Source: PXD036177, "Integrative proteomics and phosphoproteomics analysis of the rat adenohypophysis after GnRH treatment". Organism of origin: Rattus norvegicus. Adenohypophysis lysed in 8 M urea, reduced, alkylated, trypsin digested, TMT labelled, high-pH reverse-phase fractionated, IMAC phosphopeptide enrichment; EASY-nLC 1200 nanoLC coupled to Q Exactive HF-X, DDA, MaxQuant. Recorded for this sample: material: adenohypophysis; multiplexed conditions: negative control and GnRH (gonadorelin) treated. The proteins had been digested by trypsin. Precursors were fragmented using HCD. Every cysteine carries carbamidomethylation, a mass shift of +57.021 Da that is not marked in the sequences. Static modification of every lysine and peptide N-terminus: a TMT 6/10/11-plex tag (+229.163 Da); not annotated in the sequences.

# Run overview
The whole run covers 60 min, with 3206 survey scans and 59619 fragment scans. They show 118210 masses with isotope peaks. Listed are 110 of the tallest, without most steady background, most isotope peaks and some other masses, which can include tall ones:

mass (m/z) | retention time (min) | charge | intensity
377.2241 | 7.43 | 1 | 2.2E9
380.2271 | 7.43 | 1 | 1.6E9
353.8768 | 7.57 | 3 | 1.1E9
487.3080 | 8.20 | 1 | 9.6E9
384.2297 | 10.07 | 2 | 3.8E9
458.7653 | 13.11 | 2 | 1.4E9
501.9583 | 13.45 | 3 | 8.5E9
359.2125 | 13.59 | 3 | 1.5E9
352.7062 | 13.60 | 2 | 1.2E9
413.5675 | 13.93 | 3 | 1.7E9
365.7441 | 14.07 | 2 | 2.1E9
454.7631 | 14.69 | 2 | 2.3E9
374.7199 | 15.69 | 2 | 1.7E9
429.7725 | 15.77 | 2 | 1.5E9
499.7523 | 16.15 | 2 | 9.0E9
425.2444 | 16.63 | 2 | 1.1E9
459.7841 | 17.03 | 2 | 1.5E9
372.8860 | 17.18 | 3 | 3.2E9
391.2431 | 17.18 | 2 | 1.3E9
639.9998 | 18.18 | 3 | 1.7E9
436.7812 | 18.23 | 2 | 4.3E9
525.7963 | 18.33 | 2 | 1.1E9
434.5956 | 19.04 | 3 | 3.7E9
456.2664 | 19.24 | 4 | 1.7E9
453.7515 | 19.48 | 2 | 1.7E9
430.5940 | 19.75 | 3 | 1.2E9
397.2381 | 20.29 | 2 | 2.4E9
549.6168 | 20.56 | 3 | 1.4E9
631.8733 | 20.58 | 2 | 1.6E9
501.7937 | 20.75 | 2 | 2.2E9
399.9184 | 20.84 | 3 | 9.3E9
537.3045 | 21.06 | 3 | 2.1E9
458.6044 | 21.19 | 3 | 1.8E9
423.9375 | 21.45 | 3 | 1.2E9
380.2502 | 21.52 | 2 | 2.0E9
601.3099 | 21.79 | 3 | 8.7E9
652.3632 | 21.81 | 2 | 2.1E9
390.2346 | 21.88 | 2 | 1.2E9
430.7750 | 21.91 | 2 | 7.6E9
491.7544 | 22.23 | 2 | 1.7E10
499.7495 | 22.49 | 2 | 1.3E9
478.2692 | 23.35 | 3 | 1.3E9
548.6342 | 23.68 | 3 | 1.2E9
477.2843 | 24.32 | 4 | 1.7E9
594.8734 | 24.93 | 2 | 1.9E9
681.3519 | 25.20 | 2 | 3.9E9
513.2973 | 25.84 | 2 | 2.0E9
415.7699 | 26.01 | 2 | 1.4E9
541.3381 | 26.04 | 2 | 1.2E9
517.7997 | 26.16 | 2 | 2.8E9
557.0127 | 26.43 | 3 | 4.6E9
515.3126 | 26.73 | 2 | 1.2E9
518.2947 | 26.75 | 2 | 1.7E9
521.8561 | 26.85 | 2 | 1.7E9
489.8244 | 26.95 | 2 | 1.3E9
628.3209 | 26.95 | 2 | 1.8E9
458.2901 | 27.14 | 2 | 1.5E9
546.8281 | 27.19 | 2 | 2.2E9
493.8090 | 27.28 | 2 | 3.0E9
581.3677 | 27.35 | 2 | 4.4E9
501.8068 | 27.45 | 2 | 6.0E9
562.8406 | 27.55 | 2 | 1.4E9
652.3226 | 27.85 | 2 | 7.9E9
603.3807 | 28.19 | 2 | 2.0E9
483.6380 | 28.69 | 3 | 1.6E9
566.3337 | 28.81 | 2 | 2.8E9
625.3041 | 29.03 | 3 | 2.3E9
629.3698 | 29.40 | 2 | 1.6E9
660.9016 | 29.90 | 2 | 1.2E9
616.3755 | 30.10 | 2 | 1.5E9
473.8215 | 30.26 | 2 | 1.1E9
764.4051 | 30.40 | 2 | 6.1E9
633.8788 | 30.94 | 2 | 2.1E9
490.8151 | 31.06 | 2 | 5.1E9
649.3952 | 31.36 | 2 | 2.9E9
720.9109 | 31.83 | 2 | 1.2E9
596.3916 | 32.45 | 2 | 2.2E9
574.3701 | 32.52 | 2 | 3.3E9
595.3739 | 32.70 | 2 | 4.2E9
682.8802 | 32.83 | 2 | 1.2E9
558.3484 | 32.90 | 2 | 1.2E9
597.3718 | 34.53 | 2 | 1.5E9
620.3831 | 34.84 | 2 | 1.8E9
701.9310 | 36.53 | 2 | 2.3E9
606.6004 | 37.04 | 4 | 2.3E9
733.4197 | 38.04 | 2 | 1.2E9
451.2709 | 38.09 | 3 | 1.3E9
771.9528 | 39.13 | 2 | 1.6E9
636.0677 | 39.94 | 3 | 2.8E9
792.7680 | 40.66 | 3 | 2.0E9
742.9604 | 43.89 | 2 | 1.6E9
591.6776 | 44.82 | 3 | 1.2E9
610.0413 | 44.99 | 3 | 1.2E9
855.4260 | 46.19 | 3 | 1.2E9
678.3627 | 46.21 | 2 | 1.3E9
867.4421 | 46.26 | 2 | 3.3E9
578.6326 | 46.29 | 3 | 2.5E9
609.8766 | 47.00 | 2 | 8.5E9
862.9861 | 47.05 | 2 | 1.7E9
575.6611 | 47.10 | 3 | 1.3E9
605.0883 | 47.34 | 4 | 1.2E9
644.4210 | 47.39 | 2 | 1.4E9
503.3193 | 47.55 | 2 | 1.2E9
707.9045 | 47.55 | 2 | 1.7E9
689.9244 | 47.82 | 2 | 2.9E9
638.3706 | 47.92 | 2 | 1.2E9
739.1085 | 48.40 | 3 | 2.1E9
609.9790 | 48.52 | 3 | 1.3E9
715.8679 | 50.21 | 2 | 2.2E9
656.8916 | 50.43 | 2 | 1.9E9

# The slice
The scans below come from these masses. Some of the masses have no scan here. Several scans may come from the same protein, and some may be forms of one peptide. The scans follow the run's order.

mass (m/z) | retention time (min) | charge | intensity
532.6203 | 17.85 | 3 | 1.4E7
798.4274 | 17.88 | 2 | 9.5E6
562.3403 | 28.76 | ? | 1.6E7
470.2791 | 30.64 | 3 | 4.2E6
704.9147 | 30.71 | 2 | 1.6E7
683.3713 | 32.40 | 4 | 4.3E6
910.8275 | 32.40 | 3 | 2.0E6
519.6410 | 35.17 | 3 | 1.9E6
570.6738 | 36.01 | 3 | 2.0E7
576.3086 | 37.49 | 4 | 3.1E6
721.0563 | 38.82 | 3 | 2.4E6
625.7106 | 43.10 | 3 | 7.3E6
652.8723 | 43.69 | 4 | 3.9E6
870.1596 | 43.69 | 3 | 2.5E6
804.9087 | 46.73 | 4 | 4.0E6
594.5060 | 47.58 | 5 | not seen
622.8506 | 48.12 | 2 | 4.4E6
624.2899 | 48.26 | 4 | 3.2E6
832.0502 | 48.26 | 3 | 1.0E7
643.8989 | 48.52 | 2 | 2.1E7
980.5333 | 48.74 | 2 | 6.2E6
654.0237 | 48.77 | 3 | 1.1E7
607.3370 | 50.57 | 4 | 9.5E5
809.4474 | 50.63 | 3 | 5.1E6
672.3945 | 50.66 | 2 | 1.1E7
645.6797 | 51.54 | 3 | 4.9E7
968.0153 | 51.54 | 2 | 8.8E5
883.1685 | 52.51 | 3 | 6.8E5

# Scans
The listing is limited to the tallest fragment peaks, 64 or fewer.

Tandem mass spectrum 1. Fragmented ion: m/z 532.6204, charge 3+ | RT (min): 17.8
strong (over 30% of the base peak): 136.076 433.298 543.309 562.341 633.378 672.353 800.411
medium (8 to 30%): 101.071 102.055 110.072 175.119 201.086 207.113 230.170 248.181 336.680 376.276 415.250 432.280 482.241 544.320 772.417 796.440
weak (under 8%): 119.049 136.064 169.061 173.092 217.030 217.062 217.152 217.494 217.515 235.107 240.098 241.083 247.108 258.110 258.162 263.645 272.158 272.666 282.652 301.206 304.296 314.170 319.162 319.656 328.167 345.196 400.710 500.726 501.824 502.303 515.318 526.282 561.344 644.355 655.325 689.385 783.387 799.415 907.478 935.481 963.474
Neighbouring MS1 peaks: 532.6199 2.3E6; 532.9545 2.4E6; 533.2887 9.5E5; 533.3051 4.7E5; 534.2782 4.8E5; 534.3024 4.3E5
Sequences that fit:
1. ANQEQYAEGK (99%)
Source protein: Mortality factor 4-like protein 1 (Morf4l1, Q6AYU1)
What each peak is: 376.276 y1 +K, 433.298 y2 +G, 217.152 y2++, 562.341 y3 +E, 633.378 y4 +A, 796.440 y5 +Y, 301.206 b1 +A, 415.250 b2 +N, 543.309 b3 +Q, 672.353 b4 +E, 800.411 b5 +Q, 963.474 b6 +Y, 272.666 y3-H2O++, 907.478 y6-NH3, 526.282 b3-NH3, 655.325 b4-NH3, 783.387 b5-NH3, 515.318 a3, 644.355 a4, 772.417 a5, 935.481 a6, 173.092 internal-AE-CO, 201.086 internal-AE, 207.113 internal-YA-CO, 235.107 internal-YA, 240.098 internal-QE-H2O, 258.110 internal-QE, 101.071 imm(Q), 102.055 imm(E), 136.076 imm(Y), 230.170 whole tag

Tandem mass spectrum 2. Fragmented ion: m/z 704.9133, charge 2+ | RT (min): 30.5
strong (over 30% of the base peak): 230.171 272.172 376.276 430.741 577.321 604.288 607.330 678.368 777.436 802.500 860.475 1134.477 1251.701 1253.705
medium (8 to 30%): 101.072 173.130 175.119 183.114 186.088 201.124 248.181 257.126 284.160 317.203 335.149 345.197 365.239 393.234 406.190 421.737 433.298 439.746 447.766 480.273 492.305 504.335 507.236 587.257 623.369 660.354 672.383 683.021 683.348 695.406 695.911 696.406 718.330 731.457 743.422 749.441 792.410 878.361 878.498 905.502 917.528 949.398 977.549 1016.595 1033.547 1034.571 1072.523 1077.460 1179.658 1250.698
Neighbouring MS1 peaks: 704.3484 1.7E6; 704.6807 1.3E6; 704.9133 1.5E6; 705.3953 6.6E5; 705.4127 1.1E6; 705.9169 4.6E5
Sequences that fit:
1. YVDANLQK (99%)
Source protein: Mortality factor 4-like protein 1 (Morf4l1, Q6AYU1)
What each peak is: 376.276 y1 +K, 504.335 y2 +Q, 731.457 y4 +NL, 802.500 y5 +A, 917.528 y6 +D, 1016.595 y7 +V, 393.234 b1 +Y, 492.305 b2 +V, 607.330 b3 +D, 678.368 b4 +A, 792.410 b5 +N, 905.502 b6 +L, 1033.547 b7 +Q, 660.354 b4-H2O, 365.239 a1, 695.911 precursor-H2O++, 696.406 precursor-NH3++, 101.072 imm(Q), 230.171 whole tag

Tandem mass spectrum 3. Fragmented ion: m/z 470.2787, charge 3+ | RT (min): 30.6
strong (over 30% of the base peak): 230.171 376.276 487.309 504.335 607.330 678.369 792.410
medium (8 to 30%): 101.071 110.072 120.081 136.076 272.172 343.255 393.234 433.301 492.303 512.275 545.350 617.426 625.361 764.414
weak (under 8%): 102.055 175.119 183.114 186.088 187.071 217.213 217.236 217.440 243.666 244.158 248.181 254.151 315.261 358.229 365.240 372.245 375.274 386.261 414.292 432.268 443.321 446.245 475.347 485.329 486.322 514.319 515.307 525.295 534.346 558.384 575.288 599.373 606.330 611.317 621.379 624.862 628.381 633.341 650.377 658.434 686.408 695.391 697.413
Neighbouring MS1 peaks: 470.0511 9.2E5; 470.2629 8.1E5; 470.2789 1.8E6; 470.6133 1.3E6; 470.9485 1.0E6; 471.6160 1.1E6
The same neutral mass as scan 2, at another charge and at about the same time. The peaks in common include scan 2's b1, b2, b3, b4, b5, y1 and y2.
Sequences that fit:
1. YVDANLQK (99%)
Source protein: Mortality factor 4-like protein 1 (Morf4l1, Q6AYU1)
What each peak is: 376.276 y1 +K, 504.335 y2 +Q, 617.426 y3 +L, 393.234 b1 +Y, 492.303 b2 +V, 607.330 b3 +D, 678.369 b4 +A, 792.410 b5 +N, 486.322 y2-H2O, 487.309 y2-NH3, 244.158 y2-NH3++, 365.240 a1, 650.377 a4, 764.414 a5, 186.088 internal-AN, 187.071 internal-DA, 101.071 imm(Q), 136.076 imm(Y), 230.171 whole tag

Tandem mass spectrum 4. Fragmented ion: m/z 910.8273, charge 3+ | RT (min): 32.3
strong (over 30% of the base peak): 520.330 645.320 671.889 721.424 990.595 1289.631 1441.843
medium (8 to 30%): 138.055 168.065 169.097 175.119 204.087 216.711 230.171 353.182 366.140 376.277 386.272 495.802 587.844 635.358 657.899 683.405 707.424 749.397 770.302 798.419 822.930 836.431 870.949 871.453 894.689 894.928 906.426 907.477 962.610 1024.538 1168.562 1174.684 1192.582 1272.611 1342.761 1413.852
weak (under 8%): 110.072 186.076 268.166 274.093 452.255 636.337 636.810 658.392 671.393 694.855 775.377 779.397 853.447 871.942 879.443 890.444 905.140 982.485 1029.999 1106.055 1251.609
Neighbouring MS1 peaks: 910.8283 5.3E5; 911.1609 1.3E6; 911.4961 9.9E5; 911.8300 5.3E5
Sequences that fit:
1. RPAEPPLPSPAVPGGGNASNN(deam)GSK (99%)
Source protein: Ribonucleoprotein PTB-binding 1 (Raver1, Q5XI28)
What each peak is: 376.277 y1 +K, 520.330 y3 +GS, 635.358 y4 +N(deam), 749.397 y5 +N, 836.431 y6 +S, 907.477 y7 +A, 1192.582 y11, 1289.631 y12 +P, 645.320 y12++, 694.855 y13++ +V, 870.949 y17++, 1024.538 y20++ +PPL, 386.272 b1 +R, 683.405 b4 +PAE, 990.595 b7 +PPL, 495.802 b7++, 1174.684 b9 +PS, 587.844 b9++, 1342.761 b11 +PA, 671.889 b11++, 1441.843 b12 +V, 721.424 b12++, 890.444 y7-NH3, 1272.611 y12-NH3, 636.810 y12-NH3++, 1413.852 a12, 169.097 internal-PA, 268.166 internal-PAV, 353.182 internal-PSPA, 452.255 internal-PSPAV, 230.171 whole tag, 871.453 y17++ 13C

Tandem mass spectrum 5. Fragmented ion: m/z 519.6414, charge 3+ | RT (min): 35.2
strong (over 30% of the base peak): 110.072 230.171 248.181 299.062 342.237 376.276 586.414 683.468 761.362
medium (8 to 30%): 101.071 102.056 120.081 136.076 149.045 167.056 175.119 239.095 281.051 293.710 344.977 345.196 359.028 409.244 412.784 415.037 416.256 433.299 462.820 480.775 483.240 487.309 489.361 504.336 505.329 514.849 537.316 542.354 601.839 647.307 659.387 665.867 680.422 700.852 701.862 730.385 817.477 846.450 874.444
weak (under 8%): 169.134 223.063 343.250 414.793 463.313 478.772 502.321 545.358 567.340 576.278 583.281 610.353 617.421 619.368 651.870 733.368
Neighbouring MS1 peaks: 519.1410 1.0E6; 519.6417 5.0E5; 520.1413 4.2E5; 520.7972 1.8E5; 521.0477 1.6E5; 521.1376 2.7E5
Sequences that fit:
1. N(deam)GSSANIPPLK (98%)
Source protein: Clustered mitochondria protein homolog (Cluh, A0A0U1RRV5)
What each peak is: 376.276 y1 +K, 489.361 y2 +L, 586.414 y3 +P, 293.710 y3++, 683.468 y4 +P, 342.237 y4++, 345.196 b1 +N(deam), 576.278 b4 +GSS, 761.362 b6 +AN, 874.444 b7 +I, 733.368 a6, 846.450 a7, 230.171 whole tag

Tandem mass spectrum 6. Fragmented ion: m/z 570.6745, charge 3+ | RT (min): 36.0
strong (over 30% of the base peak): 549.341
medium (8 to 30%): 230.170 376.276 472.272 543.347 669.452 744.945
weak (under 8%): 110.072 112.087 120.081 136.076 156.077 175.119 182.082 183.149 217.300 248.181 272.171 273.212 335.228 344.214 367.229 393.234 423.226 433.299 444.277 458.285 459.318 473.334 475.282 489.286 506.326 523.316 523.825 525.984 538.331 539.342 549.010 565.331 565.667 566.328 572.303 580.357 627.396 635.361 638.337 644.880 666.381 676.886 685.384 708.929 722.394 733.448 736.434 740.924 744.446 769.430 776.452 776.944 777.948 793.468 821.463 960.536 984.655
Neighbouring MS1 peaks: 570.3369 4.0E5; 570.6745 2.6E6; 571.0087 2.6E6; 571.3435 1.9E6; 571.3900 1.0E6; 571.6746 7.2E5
Sequences that fit:
1. YLESVRPLM(ox)K (99%)
Source protein: Carnitine O-palmitoyltransferase 1, liver isoform (Cpt1a, P32198)
What each peak is: 376.276 y1 +K, 523.316 y2 +M(ox), 733.448 y4 +PL, 367.229 y4++, 538.331 y7++ +SVR, 393.234 b1 +Y, 506.326 b2 +L, 635.361 b3 +E, 722.394 b4 +S, 821.463 b5 +V, 489.286 b6++ +R, 459.318 y2-CH4SO, 669.452 y4-CH4SO, 335.228 y4-CH4SO++, 960.536 b6-NH3, 793.468 a5, 549.341 precursor-CH4SO+++, 112.087 imm(R-NH3), 136.076 imm(Y), 230.170 whole tag

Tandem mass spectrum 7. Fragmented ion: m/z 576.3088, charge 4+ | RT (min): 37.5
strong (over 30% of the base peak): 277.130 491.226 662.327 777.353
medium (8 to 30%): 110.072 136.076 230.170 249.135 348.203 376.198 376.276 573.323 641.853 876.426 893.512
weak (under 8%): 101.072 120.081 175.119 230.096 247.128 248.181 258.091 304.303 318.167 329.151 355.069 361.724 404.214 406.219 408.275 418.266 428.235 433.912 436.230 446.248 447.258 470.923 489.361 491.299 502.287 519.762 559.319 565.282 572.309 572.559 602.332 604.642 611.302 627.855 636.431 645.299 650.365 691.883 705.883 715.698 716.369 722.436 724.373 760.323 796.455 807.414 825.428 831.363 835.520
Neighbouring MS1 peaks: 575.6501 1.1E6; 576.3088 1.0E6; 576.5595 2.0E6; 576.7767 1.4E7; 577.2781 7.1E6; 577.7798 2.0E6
Sequences that fit: none found

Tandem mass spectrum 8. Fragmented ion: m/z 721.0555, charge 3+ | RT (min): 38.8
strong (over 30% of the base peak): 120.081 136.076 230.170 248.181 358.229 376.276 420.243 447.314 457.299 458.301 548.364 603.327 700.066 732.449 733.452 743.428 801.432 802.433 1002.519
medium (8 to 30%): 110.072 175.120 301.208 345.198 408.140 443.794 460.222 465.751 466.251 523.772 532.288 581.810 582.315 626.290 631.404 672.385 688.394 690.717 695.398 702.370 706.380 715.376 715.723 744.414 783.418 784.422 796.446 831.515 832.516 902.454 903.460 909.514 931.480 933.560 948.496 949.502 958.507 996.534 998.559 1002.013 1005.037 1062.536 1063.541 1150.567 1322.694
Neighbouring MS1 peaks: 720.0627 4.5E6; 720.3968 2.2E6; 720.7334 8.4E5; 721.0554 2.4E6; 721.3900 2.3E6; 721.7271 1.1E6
Sequences that fit:
1. AGQTTYSGVIDCFRK (90%)
Source protein: Electrogenic aspartate/glutamate antiporter SLC25A12, mitochondrial (Slc25a12, F1LX07)
What each peak is: 376.276 y1 +K, 420.243 y4++ +CFR, 902.454 y13++, 301.208 b1 +A, 358.229 b2 +G, 688.394 b5 +QTT, 1322.694 b11, 603.327 y8-H2O++, 458.301 a3, 715.376 precursor-NH3+++, 120.081 imm(F), 136.076 imm(Y), 230.170 whole tag
Likely co-fragmented peptide: STGGAPTFNVTVTM(ox)TAK/3 at m/z 719.73, with 447.314 y2, 548.364 y3, 695.398 y4, 796.446 y5, 801.432 b7, 948.496 b8

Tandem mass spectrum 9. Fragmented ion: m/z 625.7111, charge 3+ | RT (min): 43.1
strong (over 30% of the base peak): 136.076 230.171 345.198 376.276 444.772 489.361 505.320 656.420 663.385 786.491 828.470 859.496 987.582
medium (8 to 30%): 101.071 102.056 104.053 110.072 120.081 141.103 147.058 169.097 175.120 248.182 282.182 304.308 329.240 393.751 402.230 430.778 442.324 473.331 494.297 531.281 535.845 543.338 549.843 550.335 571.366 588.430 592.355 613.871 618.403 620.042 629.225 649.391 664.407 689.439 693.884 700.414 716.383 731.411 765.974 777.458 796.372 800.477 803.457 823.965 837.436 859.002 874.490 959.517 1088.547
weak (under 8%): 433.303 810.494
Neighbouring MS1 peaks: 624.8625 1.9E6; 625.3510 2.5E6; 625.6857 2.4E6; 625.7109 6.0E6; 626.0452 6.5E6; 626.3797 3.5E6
Sequences that fit:
1. DWKPLQCLK (99%)
Source protein: Clustered mitochondria protein homolog (Cluh, A0A0U1RRV5)
What each peak is: 376.276 y1 +K, 489.361 y2 +L, 649.391 y3 +C, 777.458 y4 +Q, 987.582 y6 +PL, 494.297 y6++, 765.974 y8++ +WK, 345.198 b1 +D, 531.281 b2 +W, 444.772 b3++ +K, 549.843 b5++ +PL, 613.871 b6++ +Q, 693.884 b7++ +C, 664.407 y7-NH3++, 101.071 imm(Q), 230.171 whole tag
Likely co-fragmented peptide: VIEEQMEPALEK/3 at m/z 625.35, with 442.324 b2, 505.320 y2, 571.366 b3, 618.403 y3, 689.439 y4, 700.414 b4, 786.491 y5, 828.470 b5, 1088.547 b7

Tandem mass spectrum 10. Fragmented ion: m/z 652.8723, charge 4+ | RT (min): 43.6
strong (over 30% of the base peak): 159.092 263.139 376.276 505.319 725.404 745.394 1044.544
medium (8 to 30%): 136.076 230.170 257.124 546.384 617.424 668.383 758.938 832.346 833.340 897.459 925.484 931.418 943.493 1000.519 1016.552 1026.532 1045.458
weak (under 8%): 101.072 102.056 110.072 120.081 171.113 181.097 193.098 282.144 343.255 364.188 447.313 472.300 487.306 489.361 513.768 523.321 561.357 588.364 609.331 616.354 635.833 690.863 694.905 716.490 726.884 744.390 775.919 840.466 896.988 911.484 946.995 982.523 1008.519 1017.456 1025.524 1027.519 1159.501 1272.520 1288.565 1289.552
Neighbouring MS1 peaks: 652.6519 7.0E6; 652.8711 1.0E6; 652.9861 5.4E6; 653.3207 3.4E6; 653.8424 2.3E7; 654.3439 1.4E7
Sequences that fit:
1. GNTDNKEYAVNEVVAGIK (99%)
Source protein: Mortality factor 4-like protein 1 (Morf4l1, Q6AYU1)
What each peak is: 376.276 y1 +K, 489.361 y2 +I, 546.384 y3 +G, 617.424 y4 +A, 716.490 y5 +V, 609.331 b7++, 690.863 b8++ +Y, 775.919 b10++ +AV, 897.459 b12++ +NE, 946.995 b13++ +V, 102.056 imm(E), 136.076 imm(Y), 230.170 whole tag

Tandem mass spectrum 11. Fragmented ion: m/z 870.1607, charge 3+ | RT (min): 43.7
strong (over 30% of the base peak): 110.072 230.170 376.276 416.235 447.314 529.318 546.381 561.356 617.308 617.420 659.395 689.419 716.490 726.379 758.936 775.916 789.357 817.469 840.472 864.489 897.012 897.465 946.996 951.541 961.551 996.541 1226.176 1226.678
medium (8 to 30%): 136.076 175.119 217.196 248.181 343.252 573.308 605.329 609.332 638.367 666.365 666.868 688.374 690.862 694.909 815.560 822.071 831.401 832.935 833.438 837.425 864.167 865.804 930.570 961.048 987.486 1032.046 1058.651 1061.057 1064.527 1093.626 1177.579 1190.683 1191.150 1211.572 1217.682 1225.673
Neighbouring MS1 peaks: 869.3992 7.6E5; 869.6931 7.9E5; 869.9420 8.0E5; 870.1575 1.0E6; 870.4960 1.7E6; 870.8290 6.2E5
The same neutral mass as scan 10, at another charge and at about the same time. Shared peaks include that scan's b8++, b10++, b12++, b13++, y1, y3, y4 and y5.
Sequences that fit:
1. GNTDNKEYAVNEVVAGIK (99%)
Source protein: Mortality factor 4-like protein 1 (Morf4l1, Q6AYU1)
What each peak is: 376.276 y1 +K, 546.381 y3 +GI, 617.420 y4 +A, 716.490 y5 +V, 815.560 y6 +V, 1058.651 y8 +NE, 617.308 b4, 609.332 b7++ +NKE, 690.862 b8++ +Y, 726.379 b9++ +A, 775.916 b10++ +V, 832.935 b11++ +N, 897.465 b12++ +E, 946.996 b13++ +V, 996.541 b14++ +V, 1032.046 b15++ +A, 930.570 y13-H2O++, 864.167 precursor-H2O+++, 864.489 precursor-NH3+++, 136.076 imm(Y), 230.170 whole tag, 833.438 b11++ 13C

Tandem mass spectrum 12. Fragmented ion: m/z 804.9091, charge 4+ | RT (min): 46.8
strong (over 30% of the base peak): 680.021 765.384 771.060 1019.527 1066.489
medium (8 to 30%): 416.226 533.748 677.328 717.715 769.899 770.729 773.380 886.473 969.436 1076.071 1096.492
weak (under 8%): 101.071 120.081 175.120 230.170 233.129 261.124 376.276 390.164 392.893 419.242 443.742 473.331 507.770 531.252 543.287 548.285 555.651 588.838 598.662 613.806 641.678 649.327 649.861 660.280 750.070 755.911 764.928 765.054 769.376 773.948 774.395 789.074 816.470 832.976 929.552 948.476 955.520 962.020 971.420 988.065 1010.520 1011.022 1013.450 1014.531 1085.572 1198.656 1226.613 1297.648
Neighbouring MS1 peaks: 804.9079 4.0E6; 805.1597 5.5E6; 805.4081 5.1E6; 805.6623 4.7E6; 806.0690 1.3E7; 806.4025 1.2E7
Sequences that fit:
1. VPRPERPDLVFEEEDLPYEEEIMR (90%)
Source protein: Pre-mRNA-splicing factor SYF1 (Xab2, Q99PK0)
What each peak is: 175.120 y1 +R, 419.242 y3 +IM, 548.285 y4 +E, 677.328 y5 +E, 969.436 y7 +YE, 1066.489 y8 +P, 533.748 y8++, 588.838 b8++, 392.893 b8+++, 832.976 b12++, 555.651 b12+++, 598.662 b13+++ +E, 962.020 b14++ +E, 641.678 b14+++, 1019.527 b15++ +D, 680.021 b15+++, 1076.071 b16++ +L, 717.715 b16+++, 750.070 b17+++ +P, 531.252 y4-NH3, 1010.520 b15-H2O++, 1011.022 b15-NH3++, 233.129 internal-PY-CO, 261.124 internal-PY, 390.164 internal-PYE, 120.081 imm(F), 230.170 whole tag

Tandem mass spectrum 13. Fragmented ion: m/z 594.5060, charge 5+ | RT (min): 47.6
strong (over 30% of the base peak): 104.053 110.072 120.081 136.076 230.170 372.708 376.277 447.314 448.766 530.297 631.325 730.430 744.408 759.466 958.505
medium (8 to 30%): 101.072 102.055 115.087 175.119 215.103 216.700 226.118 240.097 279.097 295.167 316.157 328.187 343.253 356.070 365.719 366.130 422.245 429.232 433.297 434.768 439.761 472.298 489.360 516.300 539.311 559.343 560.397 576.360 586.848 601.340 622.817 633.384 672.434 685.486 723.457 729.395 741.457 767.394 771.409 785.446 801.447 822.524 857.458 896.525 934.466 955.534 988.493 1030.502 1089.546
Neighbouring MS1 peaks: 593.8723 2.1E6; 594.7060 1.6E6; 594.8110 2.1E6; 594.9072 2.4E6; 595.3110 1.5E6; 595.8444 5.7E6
Sequences that fit:
1. ELEQQMQQILDDPSEPQPGEAK (99%)
Source protein: Carnitine O-palmitoyltransferase 1, liver isoform (Cpt1a, P32198)
What each peak is: 376.277 y1 +K, 447.314 y2 +A, 576.360 y3 +E, 633.384 y4 +G, 730.430 y5 +P, 365.719 y5++, 955.534 y7 +PQ, 472.298 b2 +EL, 601.340 b3 +E, 729.395 b4 +Q, 857.458 b5 +Q, 988.493 b6 +M, 101.072 imm(Q), 102.055 imm(E), 104.053 imm(M), 230.170 whole tag

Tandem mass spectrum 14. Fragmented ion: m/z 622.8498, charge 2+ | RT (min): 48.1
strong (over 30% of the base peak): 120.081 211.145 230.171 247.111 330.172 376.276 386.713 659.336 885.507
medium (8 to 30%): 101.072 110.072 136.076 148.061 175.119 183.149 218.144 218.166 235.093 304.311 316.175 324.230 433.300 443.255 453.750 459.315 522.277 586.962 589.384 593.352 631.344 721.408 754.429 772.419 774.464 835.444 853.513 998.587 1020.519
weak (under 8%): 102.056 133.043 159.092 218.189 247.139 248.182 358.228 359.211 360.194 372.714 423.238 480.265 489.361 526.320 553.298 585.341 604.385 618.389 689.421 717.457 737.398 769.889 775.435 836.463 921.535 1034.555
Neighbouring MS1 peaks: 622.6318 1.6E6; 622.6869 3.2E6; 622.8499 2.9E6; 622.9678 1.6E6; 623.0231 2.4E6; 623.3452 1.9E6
Sequences that fit:
1. EYHILLPM (98%)
Source protein: Membrane-associated phosphatidylinositol transfer protein 1 (Pitpnm1, Q5U2N3)
What each peak is: 247.111 y2 +PM, 360.194 y3 +L, 359.211 b1 +E, 522.277 b2 +Y, 659.336 b3 +H, 772.419 b4 +I, 386.713 b4++, 885.507 b5 +L, 443.255 b5++, 998.587 b6 +L, 631.344 a3, 324.230 internal-LLP, 102.056 imm(E), 110.072 imm(H), 136.076 imm(Y), 230.171 whole tag

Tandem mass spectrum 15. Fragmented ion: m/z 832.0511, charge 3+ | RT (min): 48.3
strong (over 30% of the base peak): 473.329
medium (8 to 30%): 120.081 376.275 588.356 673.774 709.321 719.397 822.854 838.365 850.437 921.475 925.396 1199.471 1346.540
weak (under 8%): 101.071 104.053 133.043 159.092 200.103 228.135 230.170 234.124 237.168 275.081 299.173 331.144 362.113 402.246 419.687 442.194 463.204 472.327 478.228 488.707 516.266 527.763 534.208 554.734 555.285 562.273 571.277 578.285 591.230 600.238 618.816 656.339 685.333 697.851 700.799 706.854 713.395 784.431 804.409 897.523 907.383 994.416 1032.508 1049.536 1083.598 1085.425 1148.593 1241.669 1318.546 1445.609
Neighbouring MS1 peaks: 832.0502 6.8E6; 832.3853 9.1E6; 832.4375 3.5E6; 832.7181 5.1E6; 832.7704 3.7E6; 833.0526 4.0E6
Sequences that fit:
1. SCTMESCNFVQAMMDPK (99%)
Source protein: Carnitine O-palmitoyltransferase 1, liver isoform (Cpt1a, P32198)
What each peak is: 376.275 y1 +K, 473.329 y2 +P, 237.168 y2++, 588.356 y3 +D, 719.397 y4 +M, 850.437 y5 +M, 921.475 y6 +A, 1049.536 y7 +Q, 1148.593 y8 +V, 578.285 b3 +SCT, 709.321 b4 +M, 838.365 b5 +E, 925.396 b6 +S, 1085.425 b7 +C, 1199.471 b8 +N, 1346.540 b9 +F, 1445.609 b10 +V, 1032.508 y7-NH3, 516.266 y7-H2O++, 907.383 b6-H2O, 1318.546 a9, 200.103 internal-QA, 228.135 internal-VQ, 275.081 internal-CN, 299.173 internal-VQA, 331.144 internal-QAM, 362.113 internal-SCN, 101.071 imm(Q), 104.053 imm(M), 120.081 imm(F), 133.043 imm(C(cam)), 230.170 whole tag

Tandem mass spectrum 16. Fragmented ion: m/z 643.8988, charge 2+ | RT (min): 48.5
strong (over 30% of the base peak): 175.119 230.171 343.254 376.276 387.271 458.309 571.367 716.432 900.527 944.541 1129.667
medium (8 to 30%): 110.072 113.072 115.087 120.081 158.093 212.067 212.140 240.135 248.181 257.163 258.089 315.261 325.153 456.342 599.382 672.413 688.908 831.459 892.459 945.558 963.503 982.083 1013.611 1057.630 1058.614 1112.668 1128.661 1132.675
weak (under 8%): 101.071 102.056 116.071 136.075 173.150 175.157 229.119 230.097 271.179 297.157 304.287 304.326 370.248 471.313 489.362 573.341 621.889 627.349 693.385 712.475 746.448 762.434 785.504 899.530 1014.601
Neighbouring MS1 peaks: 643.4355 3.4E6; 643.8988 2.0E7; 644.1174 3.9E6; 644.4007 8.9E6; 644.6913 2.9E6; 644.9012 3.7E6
Sequences that fit:
1. ILDTIDIVR (99%)
Source protein: Membrane-associated phosphatidylinositol transfer protein 1 (Pitpnm1, Q5U2N3)
What each peak is: 175.119 y1 +R, 387.271 y3 +IV, 716.432 y6 +TID, 831.459 y7 +D, 944.541 y8 +L, 343.254 b1 +I, 456.342 b2 +L, 571.367 b3 +D, 672.413 b4 +T, 785.504 b5 +I, 900.527 b6 +D, 1013.611 b7 +I, 1112.668 b8 +V, 158.093 y1-NH3, 257.163 y2-NH3, 370.248 y3-NH3, 315.261 a1, 229.119 internal-LD, 230.171 whole tag

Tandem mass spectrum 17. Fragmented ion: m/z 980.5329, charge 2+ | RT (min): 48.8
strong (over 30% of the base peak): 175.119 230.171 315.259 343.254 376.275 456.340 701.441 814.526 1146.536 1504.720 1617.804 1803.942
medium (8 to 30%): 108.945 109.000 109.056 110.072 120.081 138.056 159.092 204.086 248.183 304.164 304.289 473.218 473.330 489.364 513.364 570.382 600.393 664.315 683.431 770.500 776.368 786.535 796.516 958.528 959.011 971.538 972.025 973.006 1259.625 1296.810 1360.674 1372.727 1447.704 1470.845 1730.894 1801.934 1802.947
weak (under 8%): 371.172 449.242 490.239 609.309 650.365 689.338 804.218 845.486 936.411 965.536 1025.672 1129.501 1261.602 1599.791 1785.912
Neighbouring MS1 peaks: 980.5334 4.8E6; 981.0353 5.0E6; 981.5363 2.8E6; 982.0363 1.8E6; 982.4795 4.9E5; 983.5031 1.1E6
Sequences that fit:
1. LLGSTIPLCSAQWER (99%)
Source protein: Carnitine O-palmitoyltransferase 1, liver isoform (Cpt1a, P32198)
What each peak is: 175.119 y1 +R, 304.164 y2 +E, 490.239 y3 +W, 689.338 y5 +AQ, 776.368 y6 +S, 936.411 y7 +C, 1146.536 y9 +PL, 1259.625 y10 +I, 1360.674 y11 +T, 1447.704 y12 +S, 1504.720 y13 +G, 1617.804 y14 +L, 343.254 b1 +L, 456.340 b2 +L, 513.364 b3 +G, 600.393 b4 +S, 701.441 b5 +T, 814.526 b6 +I, 473.218 y3-NH3, 1129.501 y9-NH3, 1599.791 y14-H2O, 683.431 b5-H2O, 796.516 b6-H2O, 315.259 a1, 786.535 a6, 971.538 precursor-H2O++, 972.025 precursor-NH3++, 159.092 imm(W), 230.171 whole tag

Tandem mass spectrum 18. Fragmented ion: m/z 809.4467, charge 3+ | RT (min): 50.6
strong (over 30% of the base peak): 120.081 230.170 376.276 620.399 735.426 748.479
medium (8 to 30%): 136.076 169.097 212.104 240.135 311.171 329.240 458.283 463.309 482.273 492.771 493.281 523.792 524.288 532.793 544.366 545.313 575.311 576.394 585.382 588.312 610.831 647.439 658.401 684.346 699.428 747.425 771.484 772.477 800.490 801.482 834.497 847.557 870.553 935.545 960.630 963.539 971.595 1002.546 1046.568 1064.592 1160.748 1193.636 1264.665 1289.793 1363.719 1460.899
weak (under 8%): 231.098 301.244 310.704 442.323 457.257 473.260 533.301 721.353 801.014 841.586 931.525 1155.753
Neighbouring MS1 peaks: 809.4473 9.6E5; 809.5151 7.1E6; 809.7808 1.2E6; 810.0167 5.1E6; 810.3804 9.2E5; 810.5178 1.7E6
Sequences that fit:
1. EIINTYTEAVQTVDPFK (99%)
Source protein: Pre-mRNA-splicing factor SYF1 (Xab2, Q99PK0)
What each peak is: 376.276 y1 +K, 620.399 y3 +PF, 310.704 y3++, 735.426 y4 +D, 834.497 y5 +V, 935.545 y6 +T, 585.382 b3 +EII, 699.428 b4 +N, 963.539 b6 +TY, 1064.592 b7 +T, 1193.636 b8 +E, 1264.665 b9 +A, 1363.719 b10 +V, 523.792 y7-NH3++, 1046.568 b7-H2O, 120.081 imm(F), 136.076 imm(Y), 230.170 whole tag

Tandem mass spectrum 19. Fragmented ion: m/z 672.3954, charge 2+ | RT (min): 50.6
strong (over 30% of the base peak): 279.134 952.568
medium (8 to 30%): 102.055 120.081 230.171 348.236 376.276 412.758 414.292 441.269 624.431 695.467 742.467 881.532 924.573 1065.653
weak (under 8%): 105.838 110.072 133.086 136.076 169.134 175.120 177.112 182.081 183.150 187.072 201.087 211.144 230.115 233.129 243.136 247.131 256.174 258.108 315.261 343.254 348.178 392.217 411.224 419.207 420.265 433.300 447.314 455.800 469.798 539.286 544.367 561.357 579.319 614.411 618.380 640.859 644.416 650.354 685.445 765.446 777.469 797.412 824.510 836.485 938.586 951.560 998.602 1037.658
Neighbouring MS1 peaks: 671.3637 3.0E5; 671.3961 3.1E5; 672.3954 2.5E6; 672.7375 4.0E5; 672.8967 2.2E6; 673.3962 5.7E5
Sequences that fit:
1. IAPLAEGALPY (99%)
Source protein: Electrogenic aspartate/glutamate antiporter SLC25A12, mitochondrial (Slc25a12, F1LX07)
What each peak is: 182.081 y1 +Y, 279.134 y2 +P, 392.217 y3 +L, 343.254 b1 +I, 414.292 b2 +A, 624.431 b4 +PL, 695.467 b5 +A, 824.510 b6 +E, 881.532 b7 +G, 952.568 b8 +A, 1065.653 b9 +L, 315.261 a1, 924.573 a8, 1037.658 a9, 183.150 internal-PL-CO, 187.072 internal-EG, 201.087 internal-AE, 211.144 internal-PL, 258.108 internal-AEG, 411.224 internal-PLAE, 539.286 internal-PLAEGA, 102.055 imm(E), 136.076 imm(Y), 230.171 whole tag

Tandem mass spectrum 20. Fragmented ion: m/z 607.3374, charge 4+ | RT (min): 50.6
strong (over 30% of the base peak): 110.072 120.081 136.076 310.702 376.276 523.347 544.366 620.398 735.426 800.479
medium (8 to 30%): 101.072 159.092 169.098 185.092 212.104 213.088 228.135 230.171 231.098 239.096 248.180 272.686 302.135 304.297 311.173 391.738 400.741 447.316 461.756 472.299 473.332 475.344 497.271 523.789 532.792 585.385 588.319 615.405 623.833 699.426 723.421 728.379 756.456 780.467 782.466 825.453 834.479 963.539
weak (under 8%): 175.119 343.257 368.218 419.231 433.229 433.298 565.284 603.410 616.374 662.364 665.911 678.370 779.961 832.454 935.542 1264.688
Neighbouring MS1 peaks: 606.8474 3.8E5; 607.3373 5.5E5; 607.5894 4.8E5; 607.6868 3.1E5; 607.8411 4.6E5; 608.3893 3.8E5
Same neutral mass as scan 18, in a different charge state and at about the same time. The peaks in common include scan 18's b3, b4, b6, y1, y3, y3++, y4 and y6.
Sequences that fit:
1. EIINTYTEAVQTVDPFK (99%)
Source protein: Pre-mRNA-splicing factor SYF1 (Xab2, Q99PK0)
What each peak is: 376.276 y1 +K, 523.347 y2 +F, 620.398 y3 +P, 310.702 y3++, 735.426 y4 +D, 368.218 y4++, 935.542 y6 +TV, 472.299 b2 +EI, 585.385 b3 +I, 699.426 b4 +N, 800.479 b5 +T, 963.539 b6 +Y, 523.789 y7-NH3++, 782.466 b5-H2O, 185.092 internal-DP-CO, 213.088 internal-DP, 228.135 internal-IN, 231.098 internal-TE, 302.135 internal-TEA, 101.072 imm(Q), 120.081 imm(F), 136.076 imm(Y), 230.171 whole tag

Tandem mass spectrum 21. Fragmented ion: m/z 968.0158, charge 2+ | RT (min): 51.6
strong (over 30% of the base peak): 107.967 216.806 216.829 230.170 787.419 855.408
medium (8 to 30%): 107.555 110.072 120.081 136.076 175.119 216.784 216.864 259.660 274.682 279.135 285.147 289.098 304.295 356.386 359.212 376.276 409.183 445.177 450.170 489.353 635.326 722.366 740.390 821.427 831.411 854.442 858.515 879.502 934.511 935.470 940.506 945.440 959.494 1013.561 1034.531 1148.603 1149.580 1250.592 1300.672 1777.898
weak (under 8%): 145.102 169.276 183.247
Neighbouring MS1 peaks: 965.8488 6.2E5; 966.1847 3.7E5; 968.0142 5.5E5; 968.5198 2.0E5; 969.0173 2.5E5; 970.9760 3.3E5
Sequences that fit:
1. EFESVLVDAFSHVAR (99%)
Source protein: Regulation of nuclear pre-mRNA domain-containing protein (Rprd1b, B5DEK0)
What each peak is: 175.119 y1 +R, 787.419 y7, 359.212 b1 +E, 635.326 b3 +FE, 722.366 b4 +S, 821.427 b5 +V, 934.511 b6 +L, 1148.603 b8 +VD, 959.494 precursor-NH3++, 110.072 imm(H), 120.081 imm(F), 230.170 whole tag

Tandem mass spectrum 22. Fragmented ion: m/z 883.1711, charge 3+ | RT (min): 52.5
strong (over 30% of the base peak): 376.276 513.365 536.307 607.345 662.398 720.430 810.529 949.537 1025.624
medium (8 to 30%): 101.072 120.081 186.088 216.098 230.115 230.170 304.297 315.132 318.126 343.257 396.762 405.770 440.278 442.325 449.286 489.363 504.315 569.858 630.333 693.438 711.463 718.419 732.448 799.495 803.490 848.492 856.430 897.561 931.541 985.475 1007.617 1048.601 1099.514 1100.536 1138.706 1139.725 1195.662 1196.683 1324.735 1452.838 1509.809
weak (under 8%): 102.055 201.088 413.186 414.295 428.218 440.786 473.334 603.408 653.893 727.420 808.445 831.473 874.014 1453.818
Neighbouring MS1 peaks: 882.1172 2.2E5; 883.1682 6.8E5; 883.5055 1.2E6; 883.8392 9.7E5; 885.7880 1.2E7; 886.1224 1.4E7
Sequences that fit:
1. IVAPTVSQINAEFVTQLACK (99%)
Source protein: RNA helicase aquarius (Aqr, A6HP79)
What each peak is: 376.276 y1 +K, 536.307 y2 +C, 607.345 y3 +A, 720.430 y4 +L, 848.492 y5 +Q, 949.537 y6 +T, 1048.601 y7 +V, 1195.662 y8 +F, 1324.735 y9 +E, 1509.809 y11 +NA, 343.257 b1 +I, 442.325 b2 +V, 513.365 b3 +A, 711.463 b5 +PT, 810.529 b6 +V, 897.561 b7 +S, 1025.624 b8 +Q, 1138.706 b9 +I, 1452.838 b12 +NAE, 831.473 y5-NH3, 931.541 y6-H2O, 1007.617 b8-H2O, 186.088 internal-NA, 201.088 internal-AE, 216.098 internal-SQ, 230.115 internal-TQ, 315.132 internal-NAE, 428.218 internal-INAE, 101.072 imm(Q), 102.055 imm(E), 120.081 imm(F), 230.170 whole tag

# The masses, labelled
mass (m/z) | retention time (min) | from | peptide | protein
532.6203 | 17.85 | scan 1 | ANQEQYAEGK | Morf4l1
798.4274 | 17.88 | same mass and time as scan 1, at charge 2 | ANQEQYAEGK | Morf4l1
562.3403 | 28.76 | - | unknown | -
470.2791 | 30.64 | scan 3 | YVDANLQK | Morf4l1
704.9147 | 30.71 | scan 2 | YVDANLQK | Morf4l1
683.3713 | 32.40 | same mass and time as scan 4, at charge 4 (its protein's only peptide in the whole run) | RPAEPPLPSPAVPGGGNASNN(deam)GSK | Raver1 (rests on one peptide)
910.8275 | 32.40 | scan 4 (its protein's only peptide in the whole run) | RPAEPPLPSPAVPGGGNASNN(deam)GSK | Raver1 (rests on one peptide)
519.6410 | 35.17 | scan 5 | N(deam)GSSANIPPLK | Cluh
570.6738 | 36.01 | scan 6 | YLESVRPLM(ox)K | Cpt1a
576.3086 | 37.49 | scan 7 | unknown | -
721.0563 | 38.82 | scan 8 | AGQTTYSGVIDCFRK | Slc25a12
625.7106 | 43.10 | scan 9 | DWKPLQCLK | Cluh
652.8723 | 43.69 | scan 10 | GNTDNKEYAVNEVVAGIK | Morf4l1
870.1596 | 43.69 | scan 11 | GNTDNKEYAVNEVVAGIK | Morf4l1
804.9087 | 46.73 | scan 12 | VPRPERPDLVFEEEDLPYEEEIMR | Xab2
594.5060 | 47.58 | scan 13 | ELEQQMQQILDDPSEPQPGEAK | Cpt1a
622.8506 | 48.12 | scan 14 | EYHILLPM | Pitpnm1
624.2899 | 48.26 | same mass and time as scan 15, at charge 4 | SCTMESCNFVQAMMDPK | Cpt1a
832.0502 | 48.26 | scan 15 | SCTMESCNFVQAMMDPK | Cpt1a
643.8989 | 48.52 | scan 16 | ILDTIDIVR | Pitpnm1
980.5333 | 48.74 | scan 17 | LLGSTIPLCSAQWER | Cpt1a
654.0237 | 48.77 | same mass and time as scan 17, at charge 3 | LLGSTIPLCSAQWER | Cpt1a
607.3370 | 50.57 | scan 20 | EIINTYTEAVQTVDPFK | Xab2
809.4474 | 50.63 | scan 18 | EIINTYTEAVQTVDPFK | Xab2
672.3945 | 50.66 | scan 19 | IAPLAEGALPY | Slc25a12
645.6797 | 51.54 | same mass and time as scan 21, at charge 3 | EFESVLVDAFSHVAR | Rprd1b
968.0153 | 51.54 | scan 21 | EFESVLVDAFSHVAR | Rprd1b
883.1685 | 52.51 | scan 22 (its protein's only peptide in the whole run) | IVAPTVSQINAEFVTQLACK | Aqr (rests on one peptide)

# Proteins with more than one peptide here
- Scans 1, 2, 3, 10 and 11: 3 peptides of Mortality factor 4-like protein 1 (Morf4l1, Q6AYU1). These scans cover residues 65-72, 79-88 and 205-222 of its 323 residues.
- Scans 5 and 9: 2 peptides of Clustered mitochondria protein homolog (Cluh, A0A0U1RRV5). These scans cover residues 246-254 and 1254-1264 of its 1349 residues.
- Scans 6, 13, 15 and 17: 4 peptides of Carnitine O-palmitoyltransferase 1, liver isoform (Cpt1a, P32198). These scans cover residues 186-195, 296-310, 358-379 and 607-623 of its 773 residues.
- Scans 8 and 19: 2 peptides of Electrogenic aspartate/glutamate antiporter SLC25A12, mitochondrial (Slc25a12, F1LX07). These scans cover residues 291-301 and 551-565 of its 676 residues.
- Scans 12, 18 and 20: 2 peptides of Pre-mRNA-splicing factor SYF1 (Xab2, Q99PK0). These scans cover residues 7-30 and 373-389 of its 855 residues.
- Scans 14 and 16: 2 peptides of Membrane-associated phosphatidylinositol transfer protein 1 (Pitpnm1, Q5U2N3). These scans cover residues 5-12 and 137-145 of its 1242 residues.